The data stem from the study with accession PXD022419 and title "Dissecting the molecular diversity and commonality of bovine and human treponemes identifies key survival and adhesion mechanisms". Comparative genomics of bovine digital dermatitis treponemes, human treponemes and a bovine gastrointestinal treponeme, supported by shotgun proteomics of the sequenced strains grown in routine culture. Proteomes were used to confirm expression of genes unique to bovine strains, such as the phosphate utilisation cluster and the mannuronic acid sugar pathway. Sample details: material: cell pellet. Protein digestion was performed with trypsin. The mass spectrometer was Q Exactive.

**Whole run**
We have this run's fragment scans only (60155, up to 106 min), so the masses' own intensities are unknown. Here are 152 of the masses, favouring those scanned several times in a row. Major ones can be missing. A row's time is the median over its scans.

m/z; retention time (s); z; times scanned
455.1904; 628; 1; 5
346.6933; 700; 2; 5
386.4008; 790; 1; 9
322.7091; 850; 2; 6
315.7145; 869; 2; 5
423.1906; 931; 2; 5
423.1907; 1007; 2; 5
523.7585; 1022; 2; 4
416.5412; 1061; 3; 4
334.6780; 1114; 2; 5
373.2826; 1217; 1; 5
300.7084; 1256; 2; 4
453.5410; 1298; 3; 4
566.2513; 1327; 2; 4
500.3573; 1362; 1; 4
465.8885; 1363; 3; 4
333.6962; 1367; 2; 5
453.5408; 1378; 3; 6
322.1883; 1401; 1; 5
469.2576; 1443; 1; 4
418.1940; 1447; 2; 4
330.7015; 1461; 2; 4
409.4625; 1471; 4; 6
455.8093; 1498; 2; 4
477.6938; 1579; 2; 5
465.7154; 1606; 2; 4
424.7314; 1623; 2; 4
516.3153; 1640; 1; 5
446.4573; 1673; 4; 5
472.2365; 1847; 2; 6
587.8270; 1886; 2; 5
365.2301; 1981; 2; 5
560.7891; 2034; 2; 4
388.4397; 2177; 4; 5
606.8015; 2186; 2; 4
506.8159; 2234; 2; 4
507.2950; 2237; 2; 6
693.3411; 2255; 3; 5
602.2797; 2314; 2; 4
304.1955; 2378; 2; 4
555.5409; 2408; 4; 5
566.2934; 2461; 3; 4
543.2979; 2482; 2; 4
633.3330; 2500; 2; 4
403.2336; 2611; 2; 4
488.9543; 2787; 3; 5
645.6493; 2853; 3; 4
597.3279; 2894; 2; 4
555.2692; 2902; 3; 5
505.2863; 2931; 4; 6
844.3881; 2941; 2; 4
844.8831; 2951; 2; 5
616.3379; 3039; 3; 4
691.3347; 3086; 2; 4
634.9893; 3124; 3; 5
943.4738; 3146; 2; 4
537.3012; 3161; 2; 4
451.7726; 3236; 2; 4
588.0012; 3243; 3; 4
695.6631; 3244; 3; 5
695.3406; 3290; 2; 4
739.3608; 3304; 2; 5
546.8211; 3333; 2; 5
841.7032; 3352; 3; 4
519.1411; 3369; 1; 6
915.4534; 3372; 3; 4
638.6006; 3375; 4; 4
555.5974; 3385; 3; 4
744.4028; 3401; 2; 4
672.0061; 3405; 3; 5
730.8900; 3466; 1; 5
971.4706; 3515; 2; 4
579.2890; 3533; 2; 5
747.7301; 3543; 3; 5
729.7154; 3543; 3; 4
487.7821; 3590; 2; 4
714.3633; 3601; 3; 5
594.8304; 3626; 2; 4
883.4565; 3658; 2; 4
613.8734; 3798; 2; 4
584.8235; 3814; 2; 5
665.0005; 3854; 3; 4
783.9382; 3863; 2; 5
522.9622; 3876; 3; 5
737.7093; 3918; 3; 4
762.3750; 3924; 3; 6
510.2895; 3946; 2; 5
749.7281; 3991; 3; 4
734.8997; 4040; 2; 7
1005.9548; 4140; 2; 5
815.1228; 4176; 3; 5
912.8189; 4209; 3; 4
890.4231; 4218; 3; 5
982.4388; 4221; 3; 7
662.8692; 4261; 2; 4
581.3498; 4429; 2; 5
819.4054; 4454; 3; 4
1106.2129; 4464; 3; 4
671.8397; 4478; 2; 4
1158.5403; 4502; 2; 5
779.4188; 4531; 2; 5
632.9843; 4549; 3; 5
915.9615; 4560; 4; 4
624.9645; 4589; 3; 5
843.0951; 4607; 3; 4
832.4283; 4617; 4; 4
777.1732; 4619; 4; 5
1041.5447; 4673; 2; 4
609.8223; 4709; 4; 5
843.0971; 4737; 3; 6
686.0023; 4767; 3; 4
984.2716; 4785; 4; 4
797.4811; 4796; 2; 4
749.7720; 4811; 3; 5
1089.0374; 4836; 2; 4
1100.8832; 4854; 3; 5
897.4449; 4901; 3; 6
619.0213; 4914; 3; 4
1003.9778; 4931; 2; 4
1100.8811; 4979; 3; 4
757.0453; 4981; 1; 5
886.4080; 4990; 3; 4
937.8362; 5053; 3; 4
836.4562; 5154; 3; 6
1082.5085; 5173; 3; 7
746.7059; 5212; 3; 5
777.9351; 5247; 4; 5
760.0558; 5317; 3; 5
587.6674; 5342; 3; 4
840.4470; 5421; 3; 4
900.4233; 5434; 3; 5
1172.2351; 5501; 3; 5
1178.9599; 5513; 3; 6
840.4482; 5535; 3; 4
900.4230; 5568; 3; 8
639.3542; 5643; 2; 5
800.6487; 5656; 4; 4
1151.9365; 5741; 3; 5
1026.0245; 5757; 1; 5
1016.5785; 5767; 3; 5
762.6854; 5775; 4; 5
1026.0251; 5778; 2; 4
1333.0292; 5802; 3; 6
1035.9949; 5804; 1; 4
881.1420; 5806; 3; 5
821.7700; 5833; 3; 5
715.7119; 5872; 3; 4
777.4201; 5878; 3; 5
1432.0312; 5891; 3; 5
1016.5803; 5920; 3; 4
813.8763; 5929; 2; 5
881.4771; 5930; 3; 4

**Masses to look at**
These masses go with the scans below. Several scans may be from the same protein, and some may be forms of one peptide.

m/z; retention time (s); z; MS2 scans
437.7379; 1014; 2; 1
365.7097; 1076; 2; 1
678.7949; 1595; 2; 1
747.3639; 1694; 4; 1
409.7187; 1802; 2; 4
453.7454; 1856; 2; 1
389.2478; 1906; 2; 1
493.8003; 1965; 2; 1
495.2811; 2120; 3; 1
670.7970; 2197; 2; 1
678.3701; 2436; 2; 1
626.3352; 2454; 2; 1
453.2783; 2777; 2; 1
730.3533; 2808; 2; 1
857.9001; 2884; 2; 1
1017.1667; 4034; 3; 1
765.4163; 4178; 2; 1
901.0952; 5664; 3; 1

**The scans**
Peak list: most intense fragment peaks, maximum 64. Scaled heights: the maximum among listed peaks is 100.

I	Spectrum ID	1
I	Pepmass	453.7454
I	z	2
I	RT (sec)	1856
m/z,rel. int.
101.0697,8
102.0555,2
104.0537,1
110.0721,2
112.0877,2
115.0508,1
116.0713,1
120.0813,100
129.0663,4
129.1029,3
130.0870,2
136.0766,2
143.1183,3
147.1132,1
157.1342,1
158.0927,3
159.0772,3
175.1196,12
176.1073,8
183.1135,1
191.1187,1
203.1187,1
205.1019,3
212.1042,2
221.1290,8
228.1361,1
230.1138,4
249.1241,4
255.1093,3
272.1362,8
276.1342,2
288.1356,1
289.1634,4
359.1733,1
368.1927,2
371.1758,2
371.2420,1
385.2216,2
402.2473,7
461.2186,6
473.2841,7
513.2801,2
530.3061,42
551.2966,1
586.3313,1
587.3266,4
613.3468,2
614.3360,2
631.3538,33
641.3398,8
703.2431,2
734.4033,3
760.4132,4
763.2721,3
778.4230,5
Matches:
1. GAFTGAINR (prob. 0.99)
Matched peaks: imm(F) 120.0813; y5 530.3061; y6 631.3538; y1 175.1196; y2-NH3 272.1362; a2 101.0697; FT-CO internal 221.1290; y4 473.2841; y3 402.2473; y7 778.4230; TGA internal 230.1138; FT internal 249.1241; y7-H2O 760.4132; y2 289.1634; b2 129.0663; TG internal 159.0772; y1-NH3 158.0927; y5-NH3 513.2801; b3 276.1342; TGA-H2O internal 212.1042; y3-NH3 385.2216; y6-H2O 613.3468; imm(R-NH3) 112.0877; IN internal 228.1361; b4-H2O 359.1733

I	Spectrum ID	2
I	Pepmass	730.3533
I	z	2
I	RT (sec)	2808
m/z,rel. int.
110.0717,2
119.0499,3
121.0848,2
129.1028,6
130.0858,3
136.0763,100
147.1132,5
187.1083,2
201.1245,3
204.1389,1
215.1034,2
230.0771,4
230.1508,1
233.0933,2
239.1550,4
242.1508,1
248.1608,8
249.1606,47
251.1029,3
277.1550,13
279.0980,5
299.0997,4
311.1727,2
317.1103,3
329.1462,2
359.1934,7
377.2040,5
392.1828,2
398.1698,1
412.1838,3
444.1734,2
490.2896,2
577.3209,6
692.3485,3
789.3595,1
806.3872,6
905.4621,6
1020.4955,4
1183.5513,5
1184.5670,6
Matches:
1. YLYDVNDSIETK (prob. 0.99)
Matched peaks: imm(Y) 136.0763; a2 249.1606; b2 277.1550; y2 248.1608; y3-H2O 359.1934; y1-H2O 129.1028; y7 806.3872; y8 905.4621; y5 577.3209; y3 377.2040; YD internal 279.0980; y1 147.1132; y10 1183.5513; NDS-H2O internal 299.0997; y9 1020.4955; ND internal 230.0771; y6 692.3485; NDS internal 317.1103; YD-CO internal 251.1029; y1-NH3 130.0858; SI internal 201.1245; y4 490.2896; DVN internal 329.1462; DV-CO internal 187.1083; LYD internal 392.1828; DV internal 215.1034; DVND internal 444.1734; y7-NH3 789.3595; y2-H2O 230.1508

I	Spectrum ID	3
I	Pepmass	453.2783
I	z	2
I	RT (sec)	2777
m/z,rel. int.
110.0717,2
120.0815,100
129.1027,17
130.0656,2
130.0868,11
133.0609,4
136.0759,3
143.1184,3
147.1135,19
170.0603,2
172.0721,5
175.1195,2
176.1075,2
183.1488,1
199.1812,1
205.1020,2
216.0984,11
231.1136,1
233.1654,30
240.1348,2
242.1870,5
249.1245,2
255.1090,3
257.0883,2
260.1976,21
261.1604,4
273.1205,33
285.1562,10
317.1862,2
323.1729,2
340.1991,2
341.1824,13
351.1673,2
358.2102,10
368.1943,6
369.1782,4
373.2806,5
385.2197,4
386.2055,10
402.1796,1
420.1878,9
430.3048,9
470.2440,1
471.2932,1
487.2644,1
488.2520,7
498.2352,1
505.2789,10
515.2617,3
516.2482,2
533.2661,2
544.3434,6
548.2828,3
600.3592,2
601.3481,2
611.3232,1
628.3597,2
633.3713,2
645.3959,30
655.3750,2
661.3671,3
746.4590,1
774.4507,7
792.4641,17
Matches:
1. IFTNGLLK (prob. 0.98)
Matched peaks: imm(F) 120.0815; TNG internal 273.1205; a2 233.1654; y6 645.3959; y2 260.1976; y1 147.1135; y7 792.4641; y1-H2O 129.1027; TN internal 216.0984; y1-NH3 130.0868; TNGL internal 386.2055; NGL internal 285.1562; FTNG internal 420.1878; y4 430.3048; y7-H2O 774.4507; y5 544.3434; NG internal 172.0721; y3 373.2806; y2-H2O 242.1870; b2 261.1604; b5-H2O 515.2617; TNG-H2O internal 255.1090; b5-NH3 516.2482; FT internal 249.1245; FT-H2O internal 231.1136

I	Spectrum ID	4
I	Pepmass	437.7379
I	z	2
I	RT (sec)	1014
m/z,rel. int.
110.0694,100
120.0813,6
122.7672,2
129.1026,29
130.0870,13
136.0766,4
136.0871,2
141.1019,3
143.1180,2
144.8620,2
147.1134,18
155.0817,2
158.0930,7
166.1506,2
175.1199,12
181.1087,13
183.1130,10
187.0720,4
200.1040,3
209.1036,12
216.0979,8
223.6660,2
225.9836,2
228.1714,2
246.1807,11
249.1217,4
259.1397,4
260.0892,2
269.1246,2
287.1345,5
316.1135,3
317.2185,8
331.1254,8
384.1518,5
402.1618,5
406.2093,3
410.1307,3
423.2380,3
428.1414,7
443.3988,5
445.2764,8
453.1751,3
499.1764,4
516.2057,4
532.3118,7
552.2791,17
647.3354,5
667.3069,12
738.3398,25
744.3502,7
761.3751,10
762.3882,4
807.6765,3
Matches:
1. INDSGAAVK (prob. 0.99)
Matched peaks: y1-H2O 129.1026; y1 147.1134; y1-NH3 130.0870; y2 246.1807; y8 761.3751; y3 317.2185; y5 445.2764; y6 532.3118; y8-NH3 744.3502; y7 647.3354; y2-H2O 228.1714
Probable second peptide in the scan: HADEFTR (2+, m/z 438.21): y1 175.1199; b2 209.1036; y3 423.2380; b4 453.1751; y4 552.2791; y5 667.3069; y6 738.3398

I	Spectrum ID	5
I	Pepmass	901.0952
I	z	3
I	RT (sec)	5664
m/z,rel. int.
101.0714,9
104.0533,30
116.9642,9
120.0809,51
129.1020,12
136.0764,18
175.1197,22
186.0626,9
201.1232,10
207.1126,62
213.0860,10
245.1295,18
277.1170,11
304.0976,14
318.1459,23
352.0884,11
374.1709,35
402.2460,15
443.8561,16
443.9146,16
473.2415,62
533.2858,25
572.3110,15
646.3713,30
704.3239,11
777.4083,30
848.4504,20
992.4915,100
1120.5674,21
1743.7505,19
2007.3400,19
Matches:
1. SFTEPFEVVMGDIEGAGSAMIMQVR (prob. 0.90)
Matched peaks: y9 992.4915; PFEV internal 473.2415; a2 207.1126; imm(F) 120.0809; EPF internal 374.1709; y6 777.4083; y5 646.3713; imm(M) 104.0533; y4 533.2858; b3-H2O 318.1459; y1 175.1197; y11 1120.5674; y7 848.4504; PF internal 245.1295; y3 402.2460; PFEVV internal 572.3110; MGD internal 304.0976; FE internal 277.1170; imm(Q) 101.0714

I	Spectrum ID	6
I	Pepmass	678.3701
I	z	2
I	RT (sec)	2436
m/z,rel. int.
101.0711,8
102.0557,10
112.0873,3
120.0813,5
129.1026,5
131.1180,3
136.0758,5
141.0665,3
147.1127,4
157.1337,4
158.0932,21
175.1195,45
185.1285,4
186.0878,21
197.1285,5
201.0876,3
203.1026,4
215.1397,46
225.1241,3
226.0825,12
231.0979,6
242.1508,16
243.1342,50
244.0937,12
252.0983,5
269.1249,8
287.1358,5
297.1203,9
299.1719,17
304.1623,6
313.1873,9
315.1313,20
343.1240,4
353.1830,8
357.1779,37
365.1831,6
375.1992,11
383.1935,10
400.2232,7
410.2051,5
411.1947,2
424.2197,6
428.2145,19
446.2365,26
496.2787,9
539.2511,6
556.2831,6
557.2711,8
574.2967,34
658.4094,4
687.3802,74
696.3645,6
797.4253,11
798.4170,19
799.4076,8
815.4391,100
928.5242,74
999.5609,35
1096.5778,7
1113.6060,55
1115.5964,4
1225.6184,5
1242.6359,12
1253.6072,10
Matches:
1. IENALQLQAAER (prob. 0.99)
Matched peaks: y7 815.4391; y8 928.5242; y6 687.3802; y10 1113.6060; b2 243.1342; a2 215.1397; y1 175.1195; b3 357.1779; y9 999.5609; y5 574.2967; y4 446.2365; y1-NH3 158.0932; NA internal 186.0878; ENA internal 315.1313; b4 428.2145; y7-NH3 798.4170; NAL internal 299.1719; LQ internal 242.1508; EN-H2O internal 226.0825; EN internal 244.0937; y11 1242.6359; y7-H2O 797.4253; y3 375.1992; imm(E) 102.0557; ENA-H2O internal 297.1203; ALQ internal 313.1873; imm(Q) 101.0711; y5-NH3 557.2711; a4 400.2232; y10-NH3 1096.5778; y5-H2O 556.2831; y2 304.1623; y2-NH3 287.1358; y11-NH3 1225.6184; b4-H2O 410.2051; AL internal 185.1285; AL-CO internal 157.1337; b2-H2O 225.1241; AE internal 201.0876; imm(R-NH3) 112.0873

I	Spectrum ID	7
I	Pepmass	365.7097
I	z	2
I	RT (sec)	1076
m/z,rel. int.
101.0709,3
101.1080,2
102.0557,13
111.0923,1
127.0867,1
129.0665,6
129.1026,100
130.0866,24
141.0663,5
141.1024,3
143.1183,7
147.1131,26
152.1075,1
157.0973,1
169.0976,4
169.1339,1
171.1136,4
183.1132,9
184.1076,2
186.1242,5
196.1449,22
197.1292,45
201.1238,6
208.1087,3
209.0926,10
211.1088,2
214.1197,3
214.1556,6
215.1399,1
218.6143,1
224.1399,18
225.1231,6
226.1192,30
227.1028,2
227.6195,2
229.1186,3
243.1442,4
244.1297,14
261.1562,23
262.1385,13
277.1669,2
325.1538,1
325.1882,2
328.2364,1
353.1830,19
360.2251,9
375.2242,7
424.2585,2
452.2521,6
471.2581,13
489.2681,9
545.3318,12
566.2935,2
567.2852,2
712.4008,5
Matches:
1. QLEAAAK (prob. 0.50)
2. AGILDNK (prob. 0.20)
Matched peaks (best match): y1-H2O 129.1026; y1 147.1131; y1-NH3 130.0866; b3-H2O 353.1830; b2-H2O 224.1399; imm(E) 102.0557; y5-H2O 471.2581; y5 489.2681; y4 360.2251; y2-NH3 201.1238; a2 214.1556; b2-NH3 225.1231; a1 101.0709; AAA internal 214.1197; b6-NH3 567.2852; b6-H2O 566.2935; imm(K) 101.1080

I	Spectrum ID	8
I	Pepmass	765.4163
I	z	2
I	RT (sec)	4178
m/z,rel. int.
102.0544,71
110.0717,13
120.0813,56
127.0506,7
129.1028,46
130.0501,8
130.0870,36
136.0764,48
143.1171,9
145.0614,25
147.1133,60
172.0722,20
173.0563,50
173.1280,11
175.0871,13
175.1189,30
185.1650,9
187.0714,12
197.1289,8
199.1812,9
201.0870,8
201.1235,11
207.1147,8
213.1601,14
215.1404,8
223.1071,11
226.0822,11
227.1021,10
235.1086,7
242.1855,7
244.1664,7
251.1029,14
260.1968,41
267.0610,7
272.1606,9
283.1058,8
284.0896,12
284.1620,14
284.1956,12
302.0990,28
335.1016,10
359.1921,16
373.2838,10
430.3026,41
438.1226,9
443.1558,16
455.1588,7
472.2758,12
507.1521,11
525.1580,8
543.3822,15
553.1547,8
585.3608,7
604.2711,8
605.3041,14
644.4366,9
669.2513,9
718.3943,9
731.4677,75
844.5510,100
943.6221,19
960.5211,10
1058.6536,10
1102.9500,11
Matches:
1. DGENGNVLSTLGLIK (prob. 0.99)
Matched peaks: y8 844.5510; y7 731.4677; imm(E) 102.0544; y1 147.1133; b2 173.0563; y1-H2O 129.1028; y2 260.1968; y4 430.3026; y1-NH3 130.0870; b3 302.0990; a2 145.0614; NG internal 172.0722; y9 943.6221; STLG internal 359.1921; y5 543.3822; VL internal 213.1601; b3-H2O 284.0896; GE internal 187.0714; LGL internal 284.1956; LS internal 201.1235; LS-CO internal 173.1280; y3 373.2838; TLG internal 272.1606; VL-CO internal 185.1650; y6 644.4366; b7-NH3 669.2513; TL internal 215.1404; TL-H2O internal 197.1289; y2-H2O 242.1855

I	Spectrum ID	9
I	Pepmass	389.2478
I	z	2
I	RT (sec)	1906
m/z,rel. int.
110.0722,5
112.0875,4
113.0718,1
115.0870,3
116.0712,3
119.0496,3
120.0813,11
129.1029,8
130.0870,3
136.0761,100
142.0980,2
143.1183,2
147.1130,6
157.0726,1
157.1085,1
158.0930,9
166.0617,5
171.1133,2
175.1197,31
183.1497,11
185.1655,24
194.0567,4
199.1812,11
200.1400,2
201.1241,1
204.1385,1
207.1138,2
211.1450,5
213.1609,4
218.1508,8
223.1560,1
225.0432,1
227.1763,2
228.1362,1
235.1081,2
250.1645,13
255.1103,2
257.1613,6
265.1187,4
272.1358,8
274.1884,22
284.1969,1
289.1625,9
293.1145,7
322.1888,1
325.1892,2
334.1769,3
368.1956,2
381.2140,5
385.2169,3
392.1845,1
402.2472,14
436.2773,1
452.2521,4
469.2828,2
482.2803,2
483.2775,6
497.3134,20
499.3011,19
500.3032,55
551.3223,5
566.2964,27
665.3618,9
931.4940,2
Matches:
1. IIVAYAK (prob. 0.99)
Matched peaks: imm(Y) 136.0761; a2 199.1812; y1-H2O 129.1029; y2 218.1508; y1 147.1130; y5 551.3223; y3 381.2140; y4 452.2521; VAY internal 334.1769; y1-NH3 130.0870; b2 227.1763; y2-H2O 200.1400; y2-NH3 201.1241; IVA internal 284.1969

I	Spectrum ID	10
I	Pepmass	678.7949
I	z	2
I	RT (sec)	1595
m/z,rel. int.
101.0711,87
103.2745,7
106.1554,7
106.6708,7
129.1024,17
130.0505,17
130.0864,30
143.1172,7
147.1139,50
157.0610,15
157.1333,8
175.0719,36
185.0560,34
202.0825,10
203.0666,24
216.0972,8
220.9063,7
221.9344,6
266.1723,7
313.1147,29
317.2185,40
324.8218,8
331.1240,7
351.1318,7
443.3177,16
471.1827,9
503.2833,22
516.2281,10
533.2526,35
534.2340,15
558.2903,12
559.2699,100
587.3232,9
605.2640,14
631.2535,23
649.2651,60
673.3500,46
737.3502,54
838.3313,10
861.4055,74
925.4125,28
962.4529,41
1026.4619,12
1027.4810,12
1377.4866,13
Matches:
1. DSQTGMSM[Oxidation]GEGIK (prob. 0.98)
Matched peaks: imm(Q) 101.0711; y7 737.3502; y1 147.1139; y7-CH4SO 673.3500; y3 317.2185; a2 175.0719; b2-H2O 185.0560; y1-NH3 130.0864; b3-H2O 313.1147; y9 925.4125; b2 203.0666; y5 503.2833; y1-H2O 129.1024; y10 1026.4619; b5-H2O 471.1827; b3 331.1240

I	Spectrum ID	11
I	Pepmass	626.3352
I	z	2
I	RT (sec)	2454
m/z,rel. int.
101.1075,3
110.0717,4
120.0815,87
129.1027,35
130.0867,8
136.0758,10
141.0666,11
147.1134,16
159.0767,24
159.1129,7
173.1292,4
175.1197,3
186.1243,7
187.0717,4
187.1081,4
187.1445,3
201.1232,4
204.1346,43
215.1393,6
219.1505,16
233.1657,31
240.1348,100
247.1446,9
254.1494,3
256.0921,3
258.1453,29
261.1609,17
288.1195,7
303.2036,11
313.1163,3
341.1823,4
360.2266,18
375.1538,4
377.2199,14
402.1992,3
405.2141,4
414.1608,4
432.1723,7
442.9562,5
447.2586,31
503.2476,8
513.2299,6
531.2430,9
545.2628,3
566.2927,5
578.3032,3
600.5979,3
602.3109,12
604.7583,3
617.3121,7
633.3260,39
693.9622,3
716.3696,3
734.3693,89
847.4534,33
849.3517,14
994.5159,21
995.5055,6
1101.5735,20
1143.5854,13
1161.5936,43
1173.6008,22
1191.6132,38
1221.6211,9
Matches:
1. ASVFITGESGVGK (prob. 0.99)
Matched peaks: b3-H2O 240.1348; y8 734.3693; imm(F) 120.0815; y2 204.1346; y7 633.3260; y1-H2O 129.1027; y9 847.4534; y5 447.2586; FI-CO internal 233.1657; b3 258.1453; b2 159.0767; y10 994.5159; y4 360.2266; FI internal 261.1609; VF-CO internal 219.1505; y1 147.1134; a4 377.2199; y3 303.2036; b2-H2O 141.0666; VF internal 247.1446; y1-NH3 130.0867; TGE internal 288.1195; y2-H2O 186.1243; IT internal 215.1393; y2-NH3 187.1081; TGES internal 375.1538; GE internal 187.0717; b4 405.2141; IT-CO internal 187.1445; imm(K) 101.1075

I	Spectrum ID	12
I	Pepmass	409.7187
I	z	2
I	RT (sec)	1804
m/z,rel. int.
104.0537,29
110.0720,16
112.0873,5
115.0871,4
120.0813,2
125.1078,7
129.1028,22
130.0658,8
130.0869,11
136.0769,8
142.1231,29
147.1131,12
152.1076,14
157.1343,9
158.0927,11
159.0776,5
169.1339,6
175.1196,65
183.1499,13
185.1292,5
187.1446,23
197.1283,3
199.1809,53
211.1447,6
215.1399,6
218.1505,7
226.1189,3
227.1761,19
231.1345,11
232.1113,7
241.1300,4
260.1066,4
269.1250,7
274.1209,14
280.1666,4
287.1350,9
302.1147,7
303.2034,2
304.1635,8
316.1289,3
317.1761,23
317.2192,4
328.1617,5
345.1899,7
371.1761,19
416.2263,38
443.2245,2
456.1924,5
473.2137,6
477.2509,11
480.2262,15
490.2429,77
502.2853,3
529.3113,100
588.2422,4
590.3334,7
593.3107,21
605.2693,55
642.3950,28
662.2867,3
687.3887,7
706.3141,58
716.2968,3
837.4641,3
Matches:
1. MPIC[Carbamidomethyl]VAK (prob. 0.90)
Matched peaks: imm(M) 104.0537; y1-H2O 129.1028; y1 147.1131; y4 477.2509; y1-NH3 130.0869; y2 218.1505; y5 590.3334; y6 687.3887; y3 317.2192

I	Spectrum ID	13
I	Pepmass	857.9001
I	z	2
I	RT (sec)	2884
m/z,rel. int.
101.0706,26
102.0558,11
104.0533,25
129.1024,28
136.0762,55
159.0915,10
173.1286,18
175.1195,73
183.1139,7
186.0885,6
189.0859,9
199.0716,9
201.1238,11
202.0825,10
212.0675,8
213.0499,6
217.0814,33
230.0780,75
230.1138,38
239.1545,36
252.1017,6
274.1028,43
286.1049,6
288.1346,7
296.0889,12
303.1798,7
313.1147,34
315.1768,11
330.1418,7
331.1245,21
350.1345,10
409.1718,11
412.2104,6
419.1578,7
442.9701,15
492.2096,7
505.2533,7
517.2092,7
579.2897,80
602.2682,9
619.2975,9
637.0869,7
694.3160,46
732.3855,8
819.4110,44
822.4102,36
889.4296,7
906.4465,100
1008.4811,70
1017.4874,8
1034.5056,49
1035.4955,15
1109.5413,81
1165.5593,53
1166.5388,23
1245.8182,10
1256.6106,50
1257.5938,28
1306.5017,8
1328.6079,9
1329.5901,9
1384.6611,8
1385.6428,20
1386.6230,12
Matches:
1. ISEGYMQSSLNAMQR (prob. 0.99)
Matched peaks: y8 906.4465; y1 175.1195; imm(Y) 136.0762; y10 1165.5593; y9 1034.5056; y7 819.4110; SEG internal 274.1028; imm(Q) 101.0706; imm(M) 104.0533; y12 1385.6428; a2 173.1286; imm(E) 102.0558; b2 201.1238; EGY internal 350.1345; y5-NH3 602.2682; y5 619.2975; y11 1328.6079; y6 732.3855; y9-NH3 1017.4874; y8-NH3 889.4296; b2-H2O 183.1139; y4 505.2533; y2 303.1798
Probable second peptide in the scan: NDTQFTWKDFQER (2+, m/z 857.89): b2 230.0780; b3 331.1245; y4 579.2897; y5 694.3160; y6 822.4102; y8 1109.5413; y9 1256.6106; y10 1384.6611

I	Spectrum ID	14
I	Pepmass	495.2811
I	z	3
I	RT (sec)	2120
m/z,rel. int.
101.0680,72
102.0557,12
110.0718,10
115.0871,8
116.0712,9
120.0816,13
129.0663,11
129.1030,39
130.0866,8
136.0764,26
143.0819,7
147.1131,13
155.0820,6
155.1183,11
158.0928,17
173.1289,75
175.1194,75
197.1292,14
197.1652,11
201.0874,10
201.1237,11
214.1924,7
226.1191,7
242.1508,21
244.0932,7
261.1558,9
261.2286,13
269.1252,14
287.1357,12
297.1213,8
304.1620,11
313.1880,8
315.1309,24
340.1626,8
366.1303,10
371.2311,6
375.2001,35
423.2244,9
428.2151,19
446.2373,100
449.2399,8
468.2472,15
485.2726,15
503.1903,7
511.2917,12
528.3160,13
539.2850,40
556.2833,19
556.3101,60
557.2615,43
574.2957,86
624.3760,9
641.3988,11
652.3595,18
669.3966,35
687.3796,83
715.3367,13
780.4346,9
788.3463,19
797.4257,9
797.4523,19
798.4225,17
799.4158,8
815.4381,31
Relative to scan 6, the neutral mass is about 128.10 Da heavier. The peaks in common include scan 6's y1, y2, y3, y4, y5, y6 and y7. Moved by the same mass: that scan's b2 to 371.2311 (b3 here), b3 to 485.2726 (b4 here), b4 to 556.3101 (b5 here).
Matches:
1. KIENALQLQAAER (prob. 0.99)
Matched peaks: y4 446.2373; y5 574.2957; y6 687.3796; y1 175.1194; b5 556.3101; b5-NH3 539.2850; b6 669.3966; y3 375.2001; y7 815.4381; ENA internal 315.1309; LQ internal 242.1508; IENA internal 428.2151; y5-H2O 556.2833; b7 797.4523; y1-NH3 158.0928; b4 485.2726; b4-NH3 468.2472; a5 528.3160; imm(E) 102.0557; y2-NH3 287.1357; b9-NH3++ 511.2917; a6 641.3988; y2 304.1620; AE internal 201.0874; y7-H2O 797.4257; ALQ internal 313.1880; ENA-H2O internal 297.1213; AA-CO internal 115.0871; AA internal 143.0819; EN internal 244.0932; a2 214.1924; b3 371.2311

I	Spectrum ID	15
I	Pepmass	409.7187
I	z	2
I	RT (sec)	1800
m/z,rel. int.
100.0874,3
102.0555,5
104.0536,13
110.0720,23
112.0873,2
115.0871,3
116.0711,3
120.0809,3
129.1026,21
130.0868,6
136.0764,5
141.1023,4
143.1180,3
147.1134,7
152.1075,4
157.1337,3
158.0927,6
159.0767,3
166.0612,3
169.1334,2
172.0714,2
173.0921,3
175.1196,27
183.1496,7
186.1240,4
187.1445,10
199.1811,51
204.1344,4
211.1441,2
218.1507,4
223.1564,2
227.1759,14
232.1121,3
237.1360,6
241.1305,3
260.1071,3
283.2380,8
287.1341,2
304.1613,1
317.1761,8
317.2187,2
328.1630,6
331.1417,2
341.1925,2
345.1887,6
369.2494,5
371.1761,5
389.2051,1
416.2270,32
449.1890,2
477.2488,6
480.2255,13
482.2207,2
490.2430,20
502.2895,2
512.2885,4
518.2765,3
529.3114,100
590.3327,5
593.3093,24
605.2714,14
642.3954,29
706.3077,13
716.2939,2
The same precursor as scan 12 and at about the same time. Recurring here: scan 12's y1, y2, y3, y4 and y5.
Matches:
1. MPIC[Carbamidomethyl]VAK (prob. 0.90)
Matched peaks: y1-H2O 129.1026; imm(M) 104.0536; y1 147.1134; y1-NH3 130.0868; y4 477.2488; y5 590.3327; y2 218.1507; y3 317.2187

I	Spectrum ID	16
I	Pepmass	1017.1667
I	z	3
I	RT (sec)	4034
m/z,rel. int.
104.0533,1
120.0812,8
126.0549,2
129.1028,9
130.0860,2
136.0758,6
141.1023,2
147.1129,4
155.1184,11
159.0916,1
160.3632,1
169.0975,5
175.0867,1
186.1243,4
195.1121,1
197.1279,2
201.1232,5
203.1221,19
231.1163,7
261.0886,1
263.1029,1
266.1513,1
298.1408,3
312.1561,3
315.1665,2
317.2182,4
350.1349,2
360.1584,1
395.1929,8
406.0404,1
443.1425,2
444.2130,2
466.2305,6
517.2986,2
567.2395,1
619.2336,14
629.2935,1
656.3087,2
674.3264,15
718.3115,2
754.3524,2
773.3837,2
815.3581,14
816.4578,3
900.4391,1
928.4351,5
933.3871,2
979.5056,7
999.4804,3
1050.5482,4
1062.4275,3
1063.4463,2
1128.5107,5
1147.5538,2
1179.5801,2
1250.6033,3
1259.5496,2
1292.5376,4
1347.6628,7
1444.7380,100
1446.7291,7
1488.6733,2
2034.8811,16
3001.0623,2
Matches:
1. VMEGKEPGDSFDITVPPAEAYGEIAEGLK (prob. 0.99)
Matched peaks: y14 1444.7380; a2 203.1221; b6 674.3264; PGDSFD internal 619.2336; y1-H2O 129.1028; imm(F) 120.0812; PPAE internal 395.1929; y13 1347.6628; y9 979.5056; b2 231.1163; PPAEA internal 466.2305; imm(Y) 136.0758; TV internal 201.1232; PA internal 169.0975; y1 147.1129; y3 317.2182; GK internal 186.1243; y10 1050.5482; b12 1292.5376; y8 816.4578; PAE internal 298.1408; y12 1250.6033; PA-CO internal 141.1023; y1-NH3 130.0860; y11 1179.5801; b6-H2O 656.3087; EGK internal 315.1665; b14-H2O 1488.6733; y5 517.2986; DSF internal 350.1349; VP internal 197.1279; b7-NH3 754.3524; imm(M) 104.0533; PPAEAY internal 629.2935; ME internal 261.0886; b17++ 900.4391; FD internal 263.1029; b3 360.1584; PP internal 195.1121; PPA internal 266.1513

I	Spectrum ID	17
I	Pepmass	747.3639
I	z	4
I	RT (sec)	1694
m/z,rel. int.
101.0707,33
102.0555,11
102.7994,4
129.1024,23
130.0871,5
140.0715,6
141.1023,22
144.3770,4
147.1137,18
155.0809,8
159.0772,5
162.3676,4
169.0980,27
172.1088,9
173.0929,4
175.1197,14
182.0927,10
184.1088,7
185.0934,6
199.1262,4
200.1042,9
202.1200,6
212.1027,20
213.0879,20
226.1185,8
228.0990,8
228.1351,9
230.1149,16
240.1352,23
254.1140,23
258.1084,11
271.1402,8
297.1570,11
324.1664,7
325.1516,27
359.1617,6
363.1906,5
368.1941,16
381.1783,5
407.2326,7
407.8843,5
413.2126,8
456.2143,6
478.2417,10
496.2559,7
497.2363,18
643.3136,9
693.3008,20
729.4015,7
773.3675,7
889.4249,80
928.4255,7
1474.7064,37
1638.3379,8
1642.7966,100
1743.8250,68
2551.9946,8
Matches:
1. QAAAATEQTGSVQTPAAQEEKPVSENSEK (prob. 0.90)
Matched peaks: y15 1642.7966; y8 889.4249; y16 1743.8250; y13 1474.7064; a1 101.0707; PA internal 169.0980; b4-NH3 325.1516; b3-NH3 254.1140; PAA internal 240.1352; y1-H2O 129.1024; PA-CO internal 141.1023; y6 693.3008; y1 147.1137; b6-NH3 497.2363; y4-H2O++ 230.1149; PAAQ internal 368.1941; imm(E) 102.0555; EQ internal 258.1084; b2-H2O 182.0927; b7 643.3136; VQ internal 228.1351; b2 200.1042; a2 172.1088; b3 271.1402; b5 413.2126; b6-H2O 496.2559; y14++ 773.3675; b4-H2O 324.1664; TG internal 159.0772; y1-NH3 130.0871; y3 363.1906; y3-H2O++ 173.0929

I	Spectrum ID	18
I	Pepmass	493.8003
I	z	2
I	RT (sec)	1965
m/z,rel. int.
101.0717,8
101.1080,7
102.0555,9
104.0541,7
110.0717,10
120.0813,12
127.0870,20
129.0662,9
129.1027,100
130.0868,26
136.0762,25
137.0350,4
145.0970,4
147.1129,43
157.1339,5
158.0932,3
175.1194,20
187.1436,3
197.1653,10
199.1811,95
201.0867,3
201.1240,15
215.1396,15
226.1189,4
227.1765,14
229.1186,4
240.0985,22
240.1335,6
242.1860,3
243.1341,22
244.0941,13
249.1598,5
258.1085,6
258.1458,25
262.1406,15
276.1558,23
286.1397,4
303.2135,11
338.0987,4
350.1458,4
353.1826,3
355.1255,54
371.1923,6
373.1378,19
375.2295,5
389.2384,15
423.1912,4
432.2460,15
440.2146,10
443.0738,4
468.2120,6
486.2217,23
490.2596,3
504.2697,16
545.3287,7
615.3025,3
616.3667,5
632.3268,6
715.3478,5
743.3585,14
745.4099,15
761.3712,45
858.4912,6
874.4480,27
Matches:
1. KLEALGLDK (prob. 0.99)
Matched peaks: y1-H2O 129.1027; y1 147.1129; y1-NH3 130.0868; y7 745.4099; y2 262.1406; y4 432.2460; imm(E) 102.0555; y5 545.3287; a1 101.1080; y8 858.4912; y3 375.2295; y6 616.3667; b2 242.1860
Probable second peptide in the scan: LLEQDIEK (2+, m/z 494.27): b2 227.1765; y2 276.1558; y3 389.2384; y4 504.2697; y5 632.3268; y6 761.3712; y7 874.4480

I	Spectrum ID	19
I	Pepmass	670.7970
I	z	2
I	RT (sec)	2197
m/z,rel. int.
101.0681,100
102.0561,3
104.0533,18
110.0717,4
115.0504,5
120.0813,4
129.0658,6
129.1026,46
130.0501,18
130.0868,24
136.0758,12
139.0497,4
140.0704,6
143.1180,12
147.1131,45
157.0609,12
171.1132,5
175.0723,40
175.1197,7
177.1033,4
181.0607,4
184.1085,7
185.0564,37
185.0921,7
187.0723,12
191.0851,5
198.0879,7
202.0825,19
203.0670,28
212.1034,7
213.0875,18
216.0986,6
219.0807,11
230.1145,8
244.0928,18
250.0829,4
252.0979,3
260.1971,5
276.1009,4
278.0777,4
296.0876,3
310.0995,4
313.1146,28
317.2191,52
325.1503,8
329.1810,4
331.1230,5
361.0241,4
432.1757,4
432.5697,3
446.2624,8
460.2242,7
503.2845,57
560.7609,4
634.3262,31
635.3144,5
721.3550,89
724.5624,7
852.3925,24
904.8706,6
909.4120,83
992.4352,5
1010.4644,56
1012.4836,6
Relative to scan 10, this peptide measures about 16.00 Da lighter. Recurring here: scan 10's b2, b3, y1, y3 and y5. Moved by the same mass: scan 10's y7 to 721.3550, y9 to 909.4120, y10 to 1010.4644.
Matches:
1. DSQTGMSMGEGIK (prob. 0.99)
Matched peaks: y7 721.3550; y9 909.4120; y5 503.2845; y10 1010.4644; y3 317.2191; y1-H2O 129.1026; y1 147.1131; a2 175.0723; b2-H2O 185.0564; y6 634.3262; b2 203.0670; b3-H2O 313.1146; y1-NH3 130.0868; y8 852.3925; GEG internal 244.0928; imm(M) 104.0533; GI-CO internal 143.1180; GE internal 187.0723; MS internal 219.0807; y4 446.2624; QT internal 230.1145; QT-H2O internal 212.1034; SQ-H2O internal 198.0879; SQ internal 216.0986; y2 260.1971; b3 331.1230; GI internal 171.1132; MS-CO internal 191.0851; GMS internal 276.1009; y11-H2O++ 560.7609; b4 432.1757; imm(E) 102.0561

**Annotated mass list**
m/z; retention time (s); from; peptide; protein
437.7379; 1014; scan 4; INDSGAAVK; Flagellar hook-associated protein 3 (A0AAE6IU78)
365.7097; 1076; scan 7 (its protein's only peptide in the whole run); QLEAAAK (only a guess); Chromosome segregation ATPase (A0A7W8GBU4), if the peptide is right (rests on one peptide)
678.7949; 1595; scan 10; DSQTGMSM[Oxidation]GEGIK; ATP synthase subunit C (A0A0B7GQS0)
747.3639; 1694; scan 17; QAAAATEQTGSVQTPAAQEEKPVSENSEK; rnfE
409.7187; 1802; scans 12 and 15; MPIC[Carbamidomethyl]VAK; fhs
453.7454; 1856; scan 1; GAFTGAINR; atoC
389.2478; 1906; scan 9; IIVAYAK; fhs
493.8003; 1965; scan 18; KLEALGLDK; fhs
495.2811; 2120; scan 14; KIENALQLQAAER; rnfE
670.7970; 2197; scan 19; DSQTGMSMGEGIK; ATP synthase subunit C (A0A0B7GQS0)
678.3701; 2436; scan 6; IENALQLQAAER; rnfE
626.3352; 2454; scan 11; ASVFITGESGVGK; atoC
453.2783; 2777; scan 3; IFTNGLLK; rnfE
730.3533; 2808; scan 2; YLYDVNDSIETK; fhs
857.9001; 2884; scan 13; ISEGYMQSSLNAMQR; Flagellar hook-associated protein 3 (A0AAE6IU78)
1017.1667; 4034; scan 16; VMEGKEPGDSFDITVPPAEAYGEIAEGLK; slyD
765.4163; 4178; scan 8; DGENGNVLSTLGLIK; Flagellar hook-associated protein 3 (A0AAE6IU78)
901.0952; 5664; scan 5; SFTEPFEVVMGDIEGAGSAMIMQVR; Flagellar hook-associated protein 3 (A0AAE6IU78)

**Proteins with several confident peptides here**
- Scans 1 and 11: 2 peptides of Fused response regulator of ato opeon, in two-component system with AtoS: response regulator sigma54 interaction protein (atoC, A0A0B7GZQ0, Treponema phagedenis). These scans cover residues 165-177 and 218-226 of its 456 residues.
- Scans 2, 9, 12, 15 and 18: 4 peptides of Formate--tetrahydrofolate ligase (fhs, A0A0B7GWW1, Treponema phagedenis). These scans cover residues 224-230, 438-449 and 475-490 of its 558 residues.
- Scans 3, 6, 14 and 17: 4 peptides of Ion-translocating oxidoreductase complex subunit E (rnfE, A0A0B7GRE1, Treponema phagedenis). These scans cover residues 7-14 and 203-244 of its 263 residues.
- Scans 4, 5, 8 and 13: 4 peptides of Flagellar hook-associated protein 3 (FUT82_09785, A0AAE6IU78, Treponema phagedenis). These scans cover residues 76-90, 142-166, 240-248 and 272-286 of its 414 residues.